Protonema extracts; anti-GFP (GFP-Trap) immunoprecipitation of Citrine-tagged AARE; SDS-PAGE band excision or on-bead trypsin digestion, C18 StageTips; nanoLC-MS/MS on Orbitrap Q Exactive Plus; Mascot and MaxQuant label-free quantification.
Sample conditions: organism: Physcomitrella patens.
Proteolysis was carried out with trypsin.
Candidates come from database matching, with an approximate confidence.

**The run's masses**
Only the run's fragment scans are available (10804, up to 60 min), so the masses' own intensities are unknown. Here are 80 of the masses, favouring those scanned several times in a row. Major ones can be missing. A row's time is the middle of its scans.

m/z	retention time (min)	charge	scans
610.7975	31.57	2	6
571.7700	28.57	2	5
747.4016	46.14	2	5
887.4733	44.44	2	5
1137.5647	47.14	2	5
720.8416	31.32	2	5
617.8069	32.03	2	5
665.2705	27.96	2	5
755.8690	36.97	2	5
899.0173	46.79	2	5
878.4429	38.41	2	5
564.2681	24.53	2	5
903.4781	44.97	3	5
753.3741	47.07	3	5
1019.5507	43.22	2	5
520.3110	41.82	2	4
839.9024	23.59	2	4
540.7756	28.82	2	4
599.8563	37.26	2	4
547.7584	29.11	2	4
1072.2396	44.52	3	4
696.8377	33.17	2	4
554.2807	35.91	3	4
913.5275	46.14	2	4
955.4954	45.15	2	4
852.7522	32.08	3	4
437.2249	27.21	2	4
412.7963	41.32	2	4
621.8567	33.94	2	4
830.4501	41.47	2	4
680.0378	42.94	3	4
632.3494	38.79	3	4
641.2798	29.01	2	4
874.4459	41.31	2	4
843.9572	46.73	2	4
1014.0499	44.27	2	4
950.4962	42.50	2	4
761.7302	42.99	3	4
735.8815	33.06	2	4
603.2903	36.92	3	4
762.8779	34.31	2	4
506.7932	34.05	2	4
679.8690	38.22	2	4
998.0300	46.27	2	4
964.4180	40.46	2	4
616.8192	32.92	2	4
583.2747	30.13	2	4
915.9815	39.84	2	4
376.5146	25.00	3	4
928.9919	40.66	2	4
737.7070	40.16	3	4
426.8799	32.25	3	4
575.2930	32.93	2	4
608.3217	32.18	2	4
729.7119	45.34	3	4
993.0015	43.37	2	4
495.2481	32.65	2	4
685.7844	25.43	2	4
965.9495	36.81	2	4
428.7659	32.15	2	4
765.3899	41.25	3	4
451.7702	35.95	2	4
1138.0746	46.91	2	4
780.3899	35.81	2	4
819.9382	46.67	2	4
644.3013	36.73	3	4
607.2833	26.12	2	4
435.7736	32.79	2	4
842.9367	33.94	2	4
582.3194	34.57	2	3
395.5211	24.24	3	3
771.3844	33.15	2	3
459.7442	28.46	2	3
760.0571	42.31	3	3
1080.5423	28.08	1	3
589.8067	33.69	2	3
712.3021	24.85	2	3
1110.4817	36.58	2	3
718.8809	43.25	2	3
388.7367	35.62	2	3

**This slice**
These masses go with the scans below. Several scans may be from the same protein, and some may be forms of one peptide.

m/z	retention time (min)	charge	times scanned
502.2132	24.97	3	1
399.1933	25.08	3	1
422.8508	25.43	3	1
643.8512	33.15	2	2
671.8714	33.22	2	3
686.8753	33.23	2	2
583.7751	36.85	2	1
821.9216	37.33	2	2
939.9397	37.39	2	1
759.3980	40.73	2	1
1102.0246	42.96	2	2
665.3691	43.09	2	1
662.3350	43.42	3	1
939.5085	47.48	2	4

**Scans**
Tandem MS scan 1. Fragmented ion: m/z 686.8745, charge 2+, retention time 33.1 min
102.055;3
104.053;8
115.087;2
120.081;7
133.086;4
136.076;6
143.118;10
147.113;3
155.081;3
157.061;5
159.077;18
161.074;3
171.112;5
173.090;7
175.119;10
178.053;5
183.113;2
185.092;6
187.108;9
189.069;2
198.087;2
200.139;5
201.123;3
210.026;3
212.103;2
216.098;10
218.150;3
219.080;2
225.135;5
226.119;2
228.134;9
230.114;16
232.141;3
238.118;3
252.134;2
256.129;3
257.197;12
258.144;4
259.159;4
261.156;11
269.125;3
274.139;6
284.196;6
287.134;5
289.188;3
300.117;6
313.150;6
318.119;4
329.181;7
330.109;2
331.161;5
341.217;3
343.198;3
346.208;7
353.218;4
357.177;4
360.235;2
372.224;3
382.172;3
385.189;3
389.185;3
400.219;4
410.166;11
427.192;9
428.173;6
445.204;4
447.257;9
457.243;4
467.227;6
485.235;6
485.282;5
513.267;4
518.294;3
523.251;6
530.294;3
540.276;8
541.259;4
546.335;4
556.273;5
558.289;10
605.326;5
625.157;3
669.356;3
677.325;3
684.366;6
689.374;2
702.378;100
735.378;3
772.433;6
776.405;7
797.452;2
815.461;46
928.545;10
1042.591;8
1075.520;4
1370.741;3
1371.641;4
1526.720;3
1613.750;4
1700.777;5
Best match: SAATNIIPSATGAAK
Reliability: secure
Protein: Glyceraldehyde-3-phosphate dehydrogenase, cytosolic (GAPC, P34923, Physcomitrium patens)
Fragment ions:
  702.378 y8
  815.461 y9
  159.077 b2
  230.114 b3
  558.289 b6
  216.098 internal-TN
  928.545 y10
  447.257 y5
  427.192 b5-H2O
  228.134 internal-NI
  540.276 b6-H2O
  1042.591 y11
  173.090 internal-AT
  329.181 y4-NH3
  346.208 y4
  185.092 internal-PS
  485.235 internal-PSATGA
  684.366 y8-H2O
  313.150 b4-H2O
  605.326 y7
  200.139 y2-H2O
  287.134 internal-ATN
  331.161 b4
  445.204 b5
  541.259 b6-NH3
  400.219 internal-ATNI
  357.177 internal-PSAT
  269.125 internal-ATN-H2O
  218.150 y2
  256.129 internal-PSA
  518.294 y6
  238.118 internal-PSA-H2O
  289.188 y3
  147.113 y1
  530.294 a6
  341.217 internal-NII
  201.123 y2-NH3
  155.081 internal-AT-H2O
  198.087 internal-TN-H2O
  797.452 y9-H2O
  212.103 b3-H2O

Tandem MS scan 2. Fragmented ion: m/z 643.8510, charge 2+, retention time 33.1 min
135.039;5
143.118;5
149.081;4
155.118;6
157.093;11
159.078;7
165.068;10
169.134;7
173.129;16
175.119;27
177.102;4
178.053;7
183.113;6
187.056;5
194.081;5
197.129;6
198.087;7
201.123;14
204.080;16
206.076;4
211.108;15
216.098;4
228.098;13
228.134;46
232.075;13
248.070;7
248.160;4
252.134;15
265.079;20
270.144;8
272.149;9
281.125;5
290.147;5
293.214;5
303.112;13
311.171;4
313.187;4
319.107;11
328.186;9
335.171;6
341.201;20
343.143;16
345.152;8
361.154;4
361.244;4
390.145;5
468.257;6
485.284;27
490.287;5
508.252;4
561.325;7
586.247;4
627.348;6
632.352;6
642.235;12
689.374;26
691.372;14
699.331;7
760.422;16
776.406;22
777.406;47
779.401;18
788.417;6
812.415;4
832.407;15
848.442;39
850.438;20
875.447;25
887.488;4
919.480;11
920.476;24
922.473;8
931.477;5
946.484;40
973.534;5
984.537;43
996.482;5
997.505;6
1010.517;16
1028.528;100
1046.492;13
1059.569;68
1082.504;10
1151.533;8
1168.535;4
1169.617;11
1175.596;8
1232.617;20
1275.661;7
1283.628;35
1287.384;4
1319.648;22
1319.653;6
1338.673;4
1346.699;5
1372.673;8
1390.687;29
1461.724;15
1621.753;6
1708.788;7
Best match: VQLADAQAEITK
Reliability: secure
Protein: starch synthase (LOC112284587, A0A2K1KCM7, Physcomitrium patens)
Fragment ions:
  1059.569 y10
  228.134 b2
  946.484 y9
  875.447 y8
  779.401 b8-H2O
  760.422 y7
  211.108 b2-NH3
  1169.617 y11-H2O
  561.325 y5
  490.287 y4
  313.187 internal-QLA
  248.160 y2
  361.244 y3

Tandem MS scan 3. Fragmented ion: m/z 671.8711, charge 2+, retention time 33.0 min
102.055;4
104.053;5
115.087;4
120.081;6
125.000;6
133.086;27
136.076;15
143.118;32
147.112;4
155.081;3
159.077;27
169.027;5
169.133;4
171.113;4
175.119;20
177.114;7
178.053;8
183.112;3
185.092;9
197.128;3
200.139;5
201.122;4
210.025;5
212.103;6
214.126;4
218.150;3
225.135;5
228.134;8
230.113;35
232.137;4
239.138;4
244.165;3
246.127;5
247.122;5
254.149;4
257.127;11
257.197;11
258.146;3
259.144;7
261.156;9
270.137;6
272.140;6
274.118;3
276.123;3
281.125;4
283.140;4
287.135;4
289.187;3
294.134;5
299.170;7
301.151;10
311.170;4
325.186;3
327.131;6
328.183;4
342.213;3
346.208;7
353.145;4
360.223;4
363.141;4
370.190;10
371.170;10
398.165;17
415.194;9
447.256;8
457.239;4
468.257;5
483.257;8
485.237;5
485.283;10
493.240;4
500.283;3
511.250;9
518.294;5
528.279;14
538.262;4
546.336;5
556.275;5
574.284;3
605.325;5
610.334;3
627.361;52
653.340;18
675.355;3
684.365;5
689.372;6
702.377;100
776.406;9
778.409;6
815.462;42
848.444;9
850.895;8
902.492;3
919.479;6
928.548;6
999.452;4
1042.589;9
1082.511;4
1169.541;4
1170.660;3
Best match: SAAANIIPSATGAAK
Reliability: secure
Protein: a variant or close relative of Glyceraldehyde-3-phosphate dehydrogenase, cytosolic (GAPC, P34923, Physcomitrium patens)
Fragment ions:
  702.377 y8
  815.462 y9
  230.113 b3
  159.077 b2
  398.165 b5-NH3
  528.279 b6
  301.151 b4
  415.194 b5
  1042.589 y11
  511.250 b6-NH3
  447.256 y5
  346.208 y4
  299.170 internal-ANI
  212.103 b3-H2O
  928.548 y10
  518.294 y6
  485.237 internal-PSATGA
  200.139 y2-H2O
  605.325 y7
  684.365 y8-H2O
  283.140 b4-H2O
  201.122 y2-NH3
  147.112 y1
  500.283 y6-H2O
  218.150 y2
  289.187 y3

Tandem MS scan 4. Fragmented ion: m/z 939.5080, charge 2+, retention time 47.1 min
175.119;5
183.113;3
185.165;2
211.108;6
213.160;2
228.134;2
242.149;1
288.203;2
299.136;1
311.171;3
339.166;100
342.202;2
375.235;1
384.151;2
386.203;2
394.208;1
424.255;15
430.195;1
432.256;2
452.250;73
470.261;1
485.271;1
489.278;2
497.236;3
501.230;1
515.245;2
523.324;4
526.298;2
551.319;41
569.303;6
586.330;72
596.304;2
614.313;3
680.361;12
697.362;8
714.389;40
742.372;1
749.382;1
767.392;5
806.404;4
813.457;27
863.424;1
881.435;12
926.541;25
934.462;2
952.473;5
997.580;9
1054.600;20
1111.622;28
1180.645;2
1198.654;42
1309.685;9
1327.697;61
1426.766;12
Best match: none found

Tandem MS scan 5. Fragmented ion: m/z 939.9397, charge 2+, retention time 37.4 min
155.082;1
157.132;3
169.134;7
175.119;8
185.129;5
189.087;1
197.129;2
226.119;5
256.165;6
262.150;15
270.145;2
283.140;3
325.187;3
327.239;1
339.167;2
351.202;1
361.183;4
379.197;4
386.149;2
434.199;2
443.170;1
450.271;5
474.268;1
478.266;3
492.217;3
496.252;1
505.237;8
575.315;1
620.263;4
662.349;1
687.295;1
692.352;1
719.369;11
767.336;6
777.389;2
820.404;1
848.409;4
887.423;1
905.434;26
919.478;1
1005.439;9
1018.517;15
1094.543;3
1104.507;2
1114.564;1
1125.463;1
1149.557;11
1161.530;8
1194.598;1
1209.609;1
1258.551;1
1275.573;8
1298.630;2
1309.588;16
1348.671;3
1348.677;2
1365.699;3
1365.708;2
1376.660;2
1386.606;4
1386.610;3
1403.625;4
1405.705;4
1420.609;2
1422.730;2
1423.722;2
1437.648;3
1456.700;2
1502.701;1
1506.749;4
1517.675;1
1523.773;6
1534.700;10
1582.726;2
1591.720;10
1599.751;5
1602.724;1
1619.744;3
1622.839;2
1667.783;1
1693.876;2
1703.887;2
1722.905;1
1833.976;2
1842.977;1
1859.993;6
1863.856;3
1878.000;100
Best match: STVGPQC(cam)MLGEGSTLGER
Reliability: secure
Protein: Translation initiation factor eIF2B subunit gamma (LOC112293175, A0A2K1J6L9, Physcomitrium patens)
Fragment ions:
  905.434 y9
  1309.588 y12
  1018.517 y10
  1149.557 y11
  719.369 y7
  1534.700 y14
  1591.720 y15
  175.119 y1
  848.409 y8
  361.183 y3
  1437.648 y13
  283.140 internal-GPQ
  1420.609 y13-NH3
  386.149 internal-PQC(cam)
  270.145 b3-H2O
  662.349 y6
  189.087 b2
  443.170 internal-GPQC(cam)
  1517.675 y14-NH3
  474.268 y4
  575.315 y5
  687.295 internal-PQC(cam)MLG
  887.423 y9-H2O

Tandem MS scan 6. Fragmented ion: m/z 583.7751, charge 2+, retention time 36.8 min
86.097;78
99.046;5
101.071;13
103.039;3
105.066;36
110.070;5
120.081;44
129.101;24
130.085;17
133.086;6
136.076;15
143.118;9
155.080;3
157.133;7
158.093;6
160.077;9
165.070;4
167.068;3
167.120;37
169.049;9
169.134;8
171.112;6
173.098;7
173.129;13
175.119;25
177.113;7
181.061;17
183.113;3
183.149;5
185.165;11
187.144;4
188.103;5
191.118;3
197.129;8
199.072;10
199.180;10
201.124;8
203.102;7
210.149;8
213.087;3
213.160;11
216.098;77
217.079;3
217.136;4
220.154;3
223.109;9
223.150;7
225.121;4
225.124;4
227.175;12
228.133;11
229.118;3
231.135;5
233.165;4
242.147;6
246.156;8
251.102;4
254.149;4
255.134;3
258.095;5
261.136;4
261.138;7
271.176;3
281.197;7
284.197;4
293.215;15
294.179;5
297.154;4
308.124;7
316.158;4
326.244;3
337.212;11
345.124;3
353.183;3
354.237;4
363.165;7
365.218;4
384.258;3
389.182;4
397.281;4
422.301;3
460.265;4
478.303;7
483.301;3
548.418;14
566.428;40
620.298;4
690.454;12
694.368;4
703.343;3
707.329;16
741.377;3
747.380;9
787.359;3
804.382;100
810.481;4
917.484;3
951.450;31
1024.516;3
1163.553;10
Best match: SQFPSC(cam)WVR
Reliability: probable
Protein: Ribulose bisphosphate carboxylase small subunit (Q9SXH1, Physcomitrium patens)
Fragment ions:
  804.382 y6
  216.098 b2
  120.081 Imm-F
  951.450 y7
  175.119 y1
  707.329 y5
  101.071 Imm-Q
  199.072 b2-NH3
  363.165 b3
  158.093 y1-NH3
  188.103 a2
  620.298 y4
  460.265 y3
  787.359 y6-NH3
  345.124 internal-PSC(cam)

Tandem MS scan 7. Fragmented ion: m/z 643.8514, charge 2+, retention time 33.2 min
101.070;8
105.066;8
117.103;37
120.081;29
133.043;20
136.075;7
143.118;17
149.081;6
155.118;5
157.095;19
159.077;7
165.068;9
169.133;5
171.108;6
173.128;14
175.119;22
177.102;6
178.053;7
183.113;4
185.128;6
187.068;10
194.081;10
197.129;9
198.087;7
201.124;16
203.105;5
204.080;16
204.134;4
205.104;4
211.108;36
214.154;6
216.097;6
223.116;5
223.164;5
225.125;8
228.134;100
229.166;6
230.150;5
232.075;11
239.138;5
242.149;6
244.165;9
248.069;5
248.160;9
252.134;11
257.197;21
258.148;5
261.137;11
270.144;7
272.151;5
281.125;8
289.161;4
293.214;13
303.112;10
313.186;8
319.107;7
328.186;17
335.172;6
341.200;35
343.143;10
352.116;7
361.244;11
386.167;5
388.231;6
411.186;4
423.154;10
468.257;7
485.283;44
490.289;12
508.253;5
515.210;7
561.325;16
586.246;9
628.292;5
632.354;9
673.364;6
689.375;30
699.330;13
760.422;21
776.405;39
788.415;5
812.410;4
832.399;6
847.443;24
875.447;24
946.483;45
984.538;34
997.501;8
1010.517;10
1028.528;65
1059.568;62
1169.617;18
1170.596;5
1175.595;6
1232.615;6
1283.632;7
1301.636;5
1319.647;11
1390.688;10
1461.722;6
Same precursor as scan 2 and at about the same time. Shared peaks include that scan's y2, y3, y4, y5, y7, y8, y9 and y10.
Best match: VQLADAQAEITK
Reliability: secure
Protein: starch synthase (LOC112284587, A0A2K1KCM7, Physcomitrium patens)
Fragment ions:
  228.134 b2
  1059.568 y10
  946.483 y9
  211.108 b2-NH3
  875.447 y8
  760.422 y7
  1169.617 y11-H2O
  561.325 y5
  490.289 y4
  361.244 y3
  248.160 y2
  101.070 Imm-Q
  313.186 internal-QLA
  1170.596 y11-NH3
  230.150 y2-H2O
  386.167 internal-ADAQ

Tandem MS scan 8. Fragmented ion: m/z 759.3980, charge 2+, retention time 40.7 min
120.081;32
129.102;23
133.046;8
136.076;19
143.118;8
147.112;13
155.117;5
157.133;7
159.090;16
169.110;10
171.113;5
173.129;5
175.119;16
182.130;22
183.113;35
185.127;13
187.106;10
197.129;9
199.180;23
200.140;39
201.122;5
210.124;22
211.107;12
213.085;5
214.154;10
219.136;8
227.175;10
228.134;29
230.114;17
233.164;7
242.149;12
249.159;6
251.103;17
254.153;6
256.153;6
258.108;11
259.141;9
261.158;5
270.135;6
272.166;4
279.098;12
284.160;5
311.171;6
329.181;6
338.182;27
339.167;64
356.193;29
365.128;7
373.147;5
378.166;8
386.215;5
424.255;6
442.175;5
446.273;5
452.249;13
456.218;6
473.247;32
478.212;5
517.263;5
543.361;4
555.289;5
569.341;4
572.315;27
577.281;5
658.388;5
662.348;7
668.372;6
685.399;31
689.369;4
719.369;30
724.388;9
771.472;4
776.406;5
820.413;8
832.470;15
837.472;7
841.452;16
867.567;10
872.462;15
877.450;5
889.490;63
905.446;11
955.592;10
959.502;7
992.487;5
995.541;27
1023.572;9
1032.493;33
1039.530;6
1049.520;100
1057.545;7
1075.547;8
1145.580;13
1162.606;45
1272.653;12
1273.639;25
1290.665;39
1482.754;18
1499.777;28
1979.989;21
Best match: QVQIC(cam)GFLVSRPN
Reliability: secure
Protein: Ribulose bisphosphate carboxylase small subunit (Q9SXH1, Physcomitrium patens)
Fragment ions:
  1049.520 y9
  339.167 b3-NH3
  889.490 y8
  1162.606 y10
  200.140 a2
  1290.665 y11
  1032.493 y9-NH3
  120.081 Imm-F
  473.247 y4
  685.399 y6
  356.193 b3
  228.134 b2
  572.315 y5
  338.182 b3-H2O
  1273.639 y11-NH3
  210.124 b2-H2O
  230.114 y2
  872.462 y8-NH3
  832.470 y7
  1145.580 y10-NH3
  452.249 b4-NH3
  211.107 b2-NH3
  242.149 internal-QI
  1272.653 y11-H2O
  187.106 internal-VS
  214.154 internal-QI-CO
  365.128 internal-C(cam)GF
  233.164 internal-FL-CO
  456.218 y4-NH3
  668.372 y6-NH3
  555.289 y5-NH3
  386.215 y3
  261.158 internal-FL
  478.212 internal-IC(cam)GF
  213.085 y2-NH3

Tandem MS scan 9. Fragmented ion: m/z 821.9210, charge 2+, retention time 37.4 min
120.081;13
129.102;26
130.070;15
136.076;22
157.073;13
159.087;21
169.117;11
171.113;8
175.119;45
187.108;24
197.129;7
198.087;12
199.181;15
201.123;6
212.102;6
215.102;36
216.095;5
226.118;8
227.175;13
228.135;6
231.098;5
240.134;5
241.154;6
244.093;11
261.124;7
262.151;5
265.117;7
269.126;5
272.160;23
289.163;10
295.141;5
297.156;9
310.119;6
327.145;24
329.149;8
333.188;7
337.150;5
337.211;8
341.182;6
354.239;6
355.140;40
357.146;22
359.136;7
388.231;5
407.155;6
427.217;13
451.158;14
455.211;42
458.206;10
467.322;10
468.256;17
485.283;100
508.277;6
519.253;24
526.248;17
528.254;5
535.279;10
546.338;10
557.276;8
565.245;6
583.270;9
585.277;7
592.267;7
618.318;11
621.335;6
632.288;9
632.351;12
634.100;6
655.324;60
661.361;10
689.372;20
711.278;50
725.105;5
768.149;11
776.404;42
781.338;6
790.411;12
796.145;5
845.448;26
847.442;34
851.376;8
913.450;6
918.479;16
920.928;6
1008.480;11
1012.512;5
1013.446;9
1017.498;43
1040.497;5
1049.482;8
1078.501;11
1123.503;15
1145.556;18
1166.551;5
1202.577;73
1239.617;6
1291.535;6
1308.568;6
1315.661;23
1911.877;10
Best match: DVIIGQGDNLVGEASR
Reliability: secure
Protein: NAD(P)-binding domain-containing protein (LOC112295347, A0A2K1IZZ3, Physcomitrium patens)
Fragment ions:
  1202.577 y12
  175.119 y1
  1017.498 y10
  215.102 b2
  845.448 y8
  187.108 a2
  519.253 y5
  1315.661 y13
  1145.556 y11
  618.318 y6
  333.188 y3
  262.151 y2

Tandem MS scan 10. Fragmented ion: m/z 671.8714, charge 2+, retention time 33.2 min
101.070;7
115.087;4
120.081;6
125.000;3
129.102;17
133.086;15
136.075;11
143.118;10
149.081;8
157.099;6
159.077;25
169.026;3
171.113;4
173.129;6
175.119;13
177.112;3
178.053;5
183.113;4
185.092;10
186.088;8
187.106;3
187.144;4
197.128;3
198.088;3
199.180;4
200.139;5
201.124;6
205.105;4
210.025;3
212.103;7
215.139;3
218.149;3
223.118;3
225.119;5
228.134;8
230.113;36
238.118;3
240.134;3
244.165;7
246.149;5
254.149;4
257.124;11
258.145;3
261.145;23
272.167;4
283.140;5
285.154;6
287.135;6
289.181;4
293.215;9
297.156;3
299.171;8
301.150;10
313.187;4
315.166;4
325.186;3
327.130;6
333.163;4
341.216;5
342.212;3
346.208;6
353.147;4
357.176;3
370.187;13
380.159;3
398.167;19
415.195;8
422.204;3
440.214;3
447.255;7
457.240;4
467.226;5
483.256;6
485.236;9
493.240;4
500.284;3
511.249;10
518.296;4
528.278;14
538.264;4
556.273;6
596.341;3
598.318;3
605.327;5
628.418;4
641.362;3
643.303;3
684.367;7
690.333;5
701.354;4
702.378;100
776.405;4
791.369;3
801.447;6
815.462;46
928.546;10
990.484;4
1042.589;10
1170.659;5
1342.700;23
Same precursor as scan 3 and at about the same time. Recurring here: that scan's y4, y5, y6, y7, y8, y9, y10 and y11.
Best match: SAAANIIPSATGAAK
Reliability: secure
Protein: a variant or close relative of Glyceraldehyde-3-phosphate dehydrogenase, cytosolic (GAPC, P34923, Physcomitrium patens)
Fragment ions:
  702.378 y8
  815.462 y9
  230.113 b3
  159.077 b2
  398.167 b5-NH3
  129.102 y1-H2O
  528.278 b6
  257.124 internal-AAN
  928.546 y10
  301.150 b4
  185.092 internal-PS
  1042.589 y11
  511.249 b6-NH3
  485.236 internal-PSATGA
  415.195 b5
  228.134 internal-NI
  299.171 internal-ANI
  186.088 internal-AN
  684.367 y8-H2O
  447.255 y5
  212.103 b3-H2O
  201.124 y2-NH3
  346.208 y4
  157.099 internal-PS-CO
  283.140 b4-H2O
  200.139 y2-H2O
  341.216 internal-NII
  605.327 y7
  518.296 y6
  500.284 y6-H2O
  218.149 y2
  641.362 b7
  357.176 internal-PSAT

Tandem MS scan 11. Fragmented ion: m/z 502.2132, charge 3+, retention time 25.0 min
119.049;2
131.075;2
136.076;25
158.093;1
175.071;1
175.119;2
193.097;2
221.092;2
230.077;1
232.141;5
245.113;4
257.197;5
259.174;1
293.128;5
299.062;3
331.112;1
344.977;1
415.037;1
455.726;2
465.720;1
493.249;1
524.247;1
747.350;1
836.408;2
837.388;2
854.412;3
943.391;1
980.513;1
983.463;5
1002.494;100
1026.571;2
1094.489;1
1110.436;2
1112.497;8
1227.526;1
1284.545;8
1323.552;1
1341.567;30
Best match: YGGDEESSRYEGR
Reliability: secure
Protein: Uncharacterized protein (LOC112292478, A0A2K1JBL5, Physcomitrium patens)
Fragment ions:
  1341.567 y12
  136.076 Imm-Y
  1112.497 y9
  1284.545 y11
  232.141 y2
  983.463 y8
  854.412 y7
  175.119 y1
  221.092 b2
  836.408 y7-H2O
  193.097 a2
  837.388 y7-NH3
  1323.552 y12-H2O
  1094.489 y9-H2O
  1227.526 y10
  158.093 y1-NH3
  230.077 internal-GGD
  524.247 y4
  175.071 internal-SS

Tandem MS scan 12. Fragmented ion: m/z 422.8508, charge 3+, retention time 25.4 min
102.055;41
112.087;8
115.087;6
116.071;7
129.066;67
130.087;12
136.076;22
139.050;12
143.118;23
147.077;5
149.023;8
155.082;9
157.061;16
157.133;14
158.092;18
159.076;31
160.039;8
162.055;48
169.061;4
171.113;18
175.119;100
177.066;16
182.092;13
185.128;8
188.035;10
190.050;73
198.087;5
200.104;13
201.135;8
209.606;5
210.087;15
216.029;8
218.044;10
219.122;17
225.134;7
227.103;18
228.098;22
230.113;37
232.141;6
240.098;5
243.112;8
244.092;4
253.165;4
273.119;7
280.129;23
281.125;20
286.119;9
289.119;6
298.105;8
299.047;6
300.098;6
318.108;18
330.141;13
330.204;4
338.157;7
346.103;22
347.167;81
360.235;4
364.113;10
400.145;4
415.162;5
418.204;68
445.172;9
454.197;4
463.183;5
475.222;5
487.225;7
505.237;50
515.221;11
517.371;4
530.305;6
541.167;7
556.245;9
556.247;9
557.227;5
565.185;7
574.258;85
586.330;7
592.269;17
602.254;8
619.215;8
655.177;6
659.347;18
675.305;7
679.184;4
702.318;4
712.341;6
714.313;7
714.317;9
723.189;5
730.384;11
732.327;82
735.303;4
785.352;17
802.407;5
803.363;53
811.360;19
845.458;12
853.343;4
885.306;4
Best match: unidentified

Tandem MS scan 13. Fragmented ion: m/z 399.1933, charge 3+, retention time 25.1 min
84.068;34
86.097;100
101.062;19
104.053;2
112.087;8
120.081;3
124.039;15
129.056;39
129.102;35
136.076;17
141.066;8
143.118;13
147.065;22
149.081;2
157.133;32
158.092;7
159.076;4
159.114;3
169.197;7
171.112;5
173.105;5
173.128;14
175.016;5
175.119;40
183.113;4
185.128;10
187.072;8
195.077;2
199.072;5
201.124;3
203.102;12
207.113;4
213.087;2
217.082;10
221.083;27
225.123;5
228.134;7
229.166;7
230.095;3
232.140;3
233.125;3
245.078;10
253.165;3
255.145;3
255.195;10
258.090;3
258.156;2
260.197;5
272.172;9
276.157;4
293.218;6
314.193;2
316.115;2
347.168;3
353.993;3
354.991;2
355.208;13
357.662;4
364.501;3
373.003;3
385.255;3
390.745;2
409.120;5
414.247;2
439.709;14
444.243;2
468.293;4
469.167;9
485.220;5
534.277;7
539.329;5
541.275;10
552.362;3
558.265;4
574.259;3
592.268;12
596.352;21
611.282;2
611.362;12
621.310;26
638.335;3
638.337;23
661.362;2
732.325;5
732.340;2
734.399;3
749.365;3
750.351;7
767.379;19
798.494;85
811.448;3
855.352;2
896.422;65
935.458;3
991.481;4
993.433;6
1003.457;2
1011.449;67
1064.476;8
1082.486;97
Best match: LADEESGYRR
Reliability: secure
Protein: Uncharacterized protein (LOC112292478, A0A2K1JBL5, Physcomitrium patens)
Fragment ions:
  86.097 Imm-L/I
  1082.486 y9
  1011.449 y8
  896.422 y7
  175.119 y1
  157.133 a2
  621.310 y5-NH3
  638.337 y5
  767.379 y6
  136.076 Imm-Y
  439.709 y7-H2O(2+)
  185.128 b2
  217.082 internal-ES
  245.078 internal-DE
  187.072 internal-AD
  112.087 Imm-R-NH3
  1064.476 y9-H2O
  534.277 y4-NH3
  750.351 y6-NH3
  158.092 y1-NH3
  993.433 y8-H2O
  199.072 internal-ES-H2O
  159.076 internal-AD-CO
  276.157 y4(2+)
  749.365 y6-H2O
  1003.457 b9-H2O
  316.115 internal-ADE
  314.193 y2-NH3

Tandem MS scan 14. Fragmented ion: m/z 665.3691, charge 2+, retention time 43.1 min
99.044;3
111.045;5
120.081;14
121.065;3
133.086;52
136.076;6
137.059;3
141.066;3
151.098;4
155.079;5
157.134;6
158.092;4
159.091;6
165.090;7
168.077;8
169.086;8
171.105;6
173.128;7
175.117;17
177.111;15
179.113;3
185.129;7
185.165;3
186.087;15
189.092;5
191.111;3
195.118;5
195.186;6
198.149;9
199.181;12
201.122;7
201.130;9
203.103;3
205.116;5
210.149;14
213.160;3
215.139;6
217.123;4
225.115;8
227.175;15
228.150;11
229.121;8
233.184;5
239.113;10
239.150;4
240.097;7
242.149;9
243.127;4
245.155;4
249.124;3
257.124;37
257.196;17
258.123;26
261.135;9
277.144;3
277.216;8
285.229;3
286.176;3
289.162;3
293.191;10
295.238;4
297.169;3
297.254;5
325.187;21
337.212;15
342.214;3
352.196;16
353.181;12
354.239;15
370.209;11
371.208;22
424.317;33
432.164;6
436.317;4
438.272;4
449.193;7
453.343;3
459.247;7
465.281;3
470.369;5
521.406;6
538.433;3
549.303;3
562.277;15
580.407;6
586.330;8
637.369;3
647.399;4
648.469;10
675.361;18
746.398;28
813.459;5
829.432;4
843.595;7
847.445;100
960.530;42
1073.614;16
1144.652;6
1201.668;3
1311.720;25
Best match: QGALITALLC(cam)NR
Reliability: secure
Protein: Translation initiation factor eIF2B subunit gamma (LOC112293175, A0A2K1J6L9, Physcomitrium patens)
Fragment ions:
  847.445 y7
  960.530 y8
  257.124 b3
  746.398 y6
  675.361 y5
  175.117 y1
  352.196 b4-H2O
  1073.614 y9
  562.277 y4
  186.087 b2
  353.181 b4-NH3
  370.209 b4
  239.113 b3-H2O
  242.149 internal-GAL
  168.077 b2-H2O
  240.097 b3-NH3
  449.193 y3
  1144.652 y10
  432.164 y3-NH3
  158.092 a2
  829.432 y7-H2O
  289.162 y2
  465.281 b5-H2O
  342.214 a4
  1201.668 y11
  637.369 b7-H2O
  286.176 internal-ITA

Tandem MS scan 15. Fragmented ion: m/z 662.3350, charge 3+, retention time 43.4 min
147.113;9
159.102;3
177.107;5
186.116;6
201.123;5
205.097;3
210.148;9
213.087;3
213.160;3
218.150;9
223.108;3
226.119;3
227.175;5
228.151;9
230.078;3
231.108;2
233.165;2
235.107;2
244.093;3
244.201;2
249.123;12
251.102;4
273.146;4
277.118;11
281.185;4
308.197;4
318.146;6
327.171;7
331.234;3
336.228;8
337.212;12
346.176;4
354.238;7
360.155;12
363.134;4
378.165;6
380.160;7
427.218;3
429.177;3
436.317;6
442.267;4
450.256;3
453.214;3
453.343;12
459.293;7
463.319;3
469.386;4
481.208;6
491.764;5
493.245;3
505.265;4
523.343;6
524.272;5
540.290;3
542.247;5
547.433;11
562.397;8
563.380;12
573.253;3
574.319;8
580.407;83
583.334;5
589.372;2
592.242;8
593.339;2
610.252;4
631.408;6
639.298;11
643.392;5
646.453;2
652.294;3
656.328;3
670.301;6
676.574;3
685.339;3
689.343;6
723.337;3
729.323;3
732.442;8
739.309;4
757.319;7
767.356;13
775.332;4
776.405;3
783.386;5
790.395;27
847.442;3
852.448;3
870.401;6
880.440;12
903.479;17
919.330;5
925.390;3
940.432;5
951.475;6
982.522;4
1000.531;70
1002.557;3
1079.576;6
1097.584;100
Best match: FETFSYLPPLTDDQIAK
Reliability: secure
Protein: Ribulose bisphosphate carboxylase small subunit (Q9SXH1, Physcomitrium patens)
Fragment ions:
  1097.584 y10
  1000.531 y9
  790.395 y7
  903.479 y8
  360.155 b3-H2O
  249.123 a2
  277.118 b2
  639.298 internal-PPLTDD
  147.113 y1
  218.150 y2
  574.319 y5
  459.293 y4
  757.319 b6-H2O
  1079.576 y10-H2O
  670.301 internal-PLTDDQ
  689.343 y6
  378.165 b3
  870.401 b7-H2O
  491.764 y9-H2O(2+)
  524.272 internal-PPLTD
  201.123 y2-NH3
  542.247 internal-PLTDD
  982.522 y9-H2O
  251.102 internal-SY
  308.197 internal-LPP
  775.332 b6
  442.267 y4-NH3
  223.108 internal-SY-CO
  656.328 precursor-H2O(3+)
  427.218 internal-PLTD
  331.234 y3
  540.290 y10-H2O(2+)
  244.093 internal-DQ
  235.107 internal-FS

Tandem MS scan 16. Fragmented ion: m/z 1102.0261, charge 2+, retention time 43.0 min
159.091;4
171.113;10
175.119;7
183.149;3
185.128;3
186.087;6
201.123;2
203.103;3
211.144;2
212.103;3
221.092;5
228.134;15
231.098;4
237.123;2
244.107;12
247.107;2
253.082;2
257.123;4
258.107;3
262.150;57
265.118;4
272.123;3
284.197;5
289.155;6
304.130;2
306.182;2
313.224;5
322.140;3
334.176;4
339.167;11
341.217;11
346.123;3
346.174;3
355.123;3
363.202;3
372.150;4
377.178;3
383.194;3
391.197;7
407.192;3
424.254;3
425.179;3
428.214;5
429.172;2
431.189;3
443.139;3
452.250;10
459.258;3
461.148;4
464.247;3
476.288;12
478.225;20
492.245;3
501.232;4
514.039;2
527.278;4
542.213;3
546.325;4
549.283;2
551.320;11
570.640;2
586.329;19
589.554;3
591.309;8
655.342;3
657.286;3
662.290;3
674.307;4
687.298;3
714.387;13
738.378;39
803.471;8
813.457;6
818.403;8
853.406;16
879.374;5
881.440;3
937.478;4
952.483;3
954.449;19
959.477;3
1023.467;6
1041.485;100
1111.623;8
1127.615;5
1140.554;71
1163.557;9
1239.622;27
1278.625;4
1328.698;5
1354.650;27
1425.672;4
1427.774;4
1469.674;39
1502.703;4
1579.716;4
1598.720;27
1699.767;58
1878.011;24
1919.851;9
Best match: GILGYTEDDVVSTDFITDSR
Reliability: secure
Protein: Glyceraldehyde-3-phosphate dehydrogenase, cytosolic (GAPC, P34923, Physcomitrium patens)
Fragment ions:
  1041.485 y9
  1140.554 y10
  1699.767 y15
  262.150 y2
  1469.674 y13
  738.378 y6
  1354.650 y12
  1598.720 y14
  1239.622 y11
  478.225 y4
  954.449 y8
  853.406 y7
  341.217 b4
  171.113 b2
  1919.851 y17
  591.309 y5
  175.119 y1
  1023.467 y9-H2O
  221.092 internal-GY
  313.224 a4
  284.197 b3
  461.148 internal-TEDD
  265.118 internal-YT
  334.176 internal-LGY
  231.098 internal-TE
  203.103 internal-TE-CO
  322.140 internal-GYT
  346.123 internal-TED
  377.178 y3
  247.107 internal-YT-H2O
  304.130 internal-GYT-H2O
  237.123 internal-YT-CO

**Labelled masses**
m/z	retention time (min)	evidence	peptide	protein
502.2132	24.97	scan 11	YGGDEESSRYEGR	Uncharacterized protein (A0A2K1JBL5)
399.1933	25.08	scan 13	LADEESGYRR	Uncharacterized protein (A0A2K1JBL5)
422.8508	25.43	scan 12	unlabelled	-
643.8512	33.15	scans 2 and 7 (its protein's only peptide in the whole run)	VQLADAQAEITK	starch synthase (A0A2K1KCM7) (rests on one peptide)
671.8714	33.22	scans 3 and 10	SAAANIIPSATGAAK	a variant or close relative of GAPC
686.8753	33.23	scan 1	SAATNIIPSATGAAK	GAPC
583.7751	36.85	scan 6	SQFPSC(cam)WVR	Ribulose bisphosphate carboxylase small subunit (Q9SXH1)
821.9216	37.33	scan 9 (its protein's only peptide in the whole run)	DVIIGQGDNLVGEASR	NAD(P)-binding domain-containing protein (A0A2K1IZZ3) (rests on one peptide)
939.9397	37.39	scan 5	STVGPQC(cam)MLGEGSTLGER	Translation initiation factor eIF2B subunit gamma (A0A2K1J6L9)
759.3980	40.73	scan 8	QVQIC(cam)GFLVSRPN	Ribulose bisphosphate carboxylase small subunit (Q9SXH1)
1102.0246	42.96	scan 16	GILGYTEDDVVSTDFITDSR	GAPC
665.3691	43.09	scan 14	QGALITALLC(cam)NR	Translation initiation factor eIF2B subunit gamma (A0A2K1J6L9)
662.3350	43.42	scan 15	FETFSYLPPLTDDQIAK	Ribulose bisphosphate carboxylase small subunit (Q9SXH1)
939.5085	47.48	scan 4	unlabelled	-

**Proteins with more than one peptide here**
- Scans 1, 3, 10 and 16: 3 peptides of Glyceraldehyde-3-phosphate dehydrogenase, cytosolic (GAPC, P34923, Physcomitrium patens) or of its close relatives.
- Scans 5 and 14: 2 peptides of Translation initiation factor eIF2B subunit gamma (LOC112293175, A0A2K1J6L9, Physcomitrium patens). These scans cover residues 133-144 and 354-371 of its 453 residues.
- Scans 6, 8 and 15: 3 peptides of Ribulose bisphosphate carboxylase small subunit (Q9SXH1, Physcomitrium patens). These scans cover residues 103-119, 185-193 and 202-214 of its 214 residues.
- Scans 11 and 13: 2 peptides of Uncharacterized protein (LOC112292478, A0A2K1JBL5, Physcomitrium patens). These scans cover residues 34-43 and 306-318 of its 338 residues.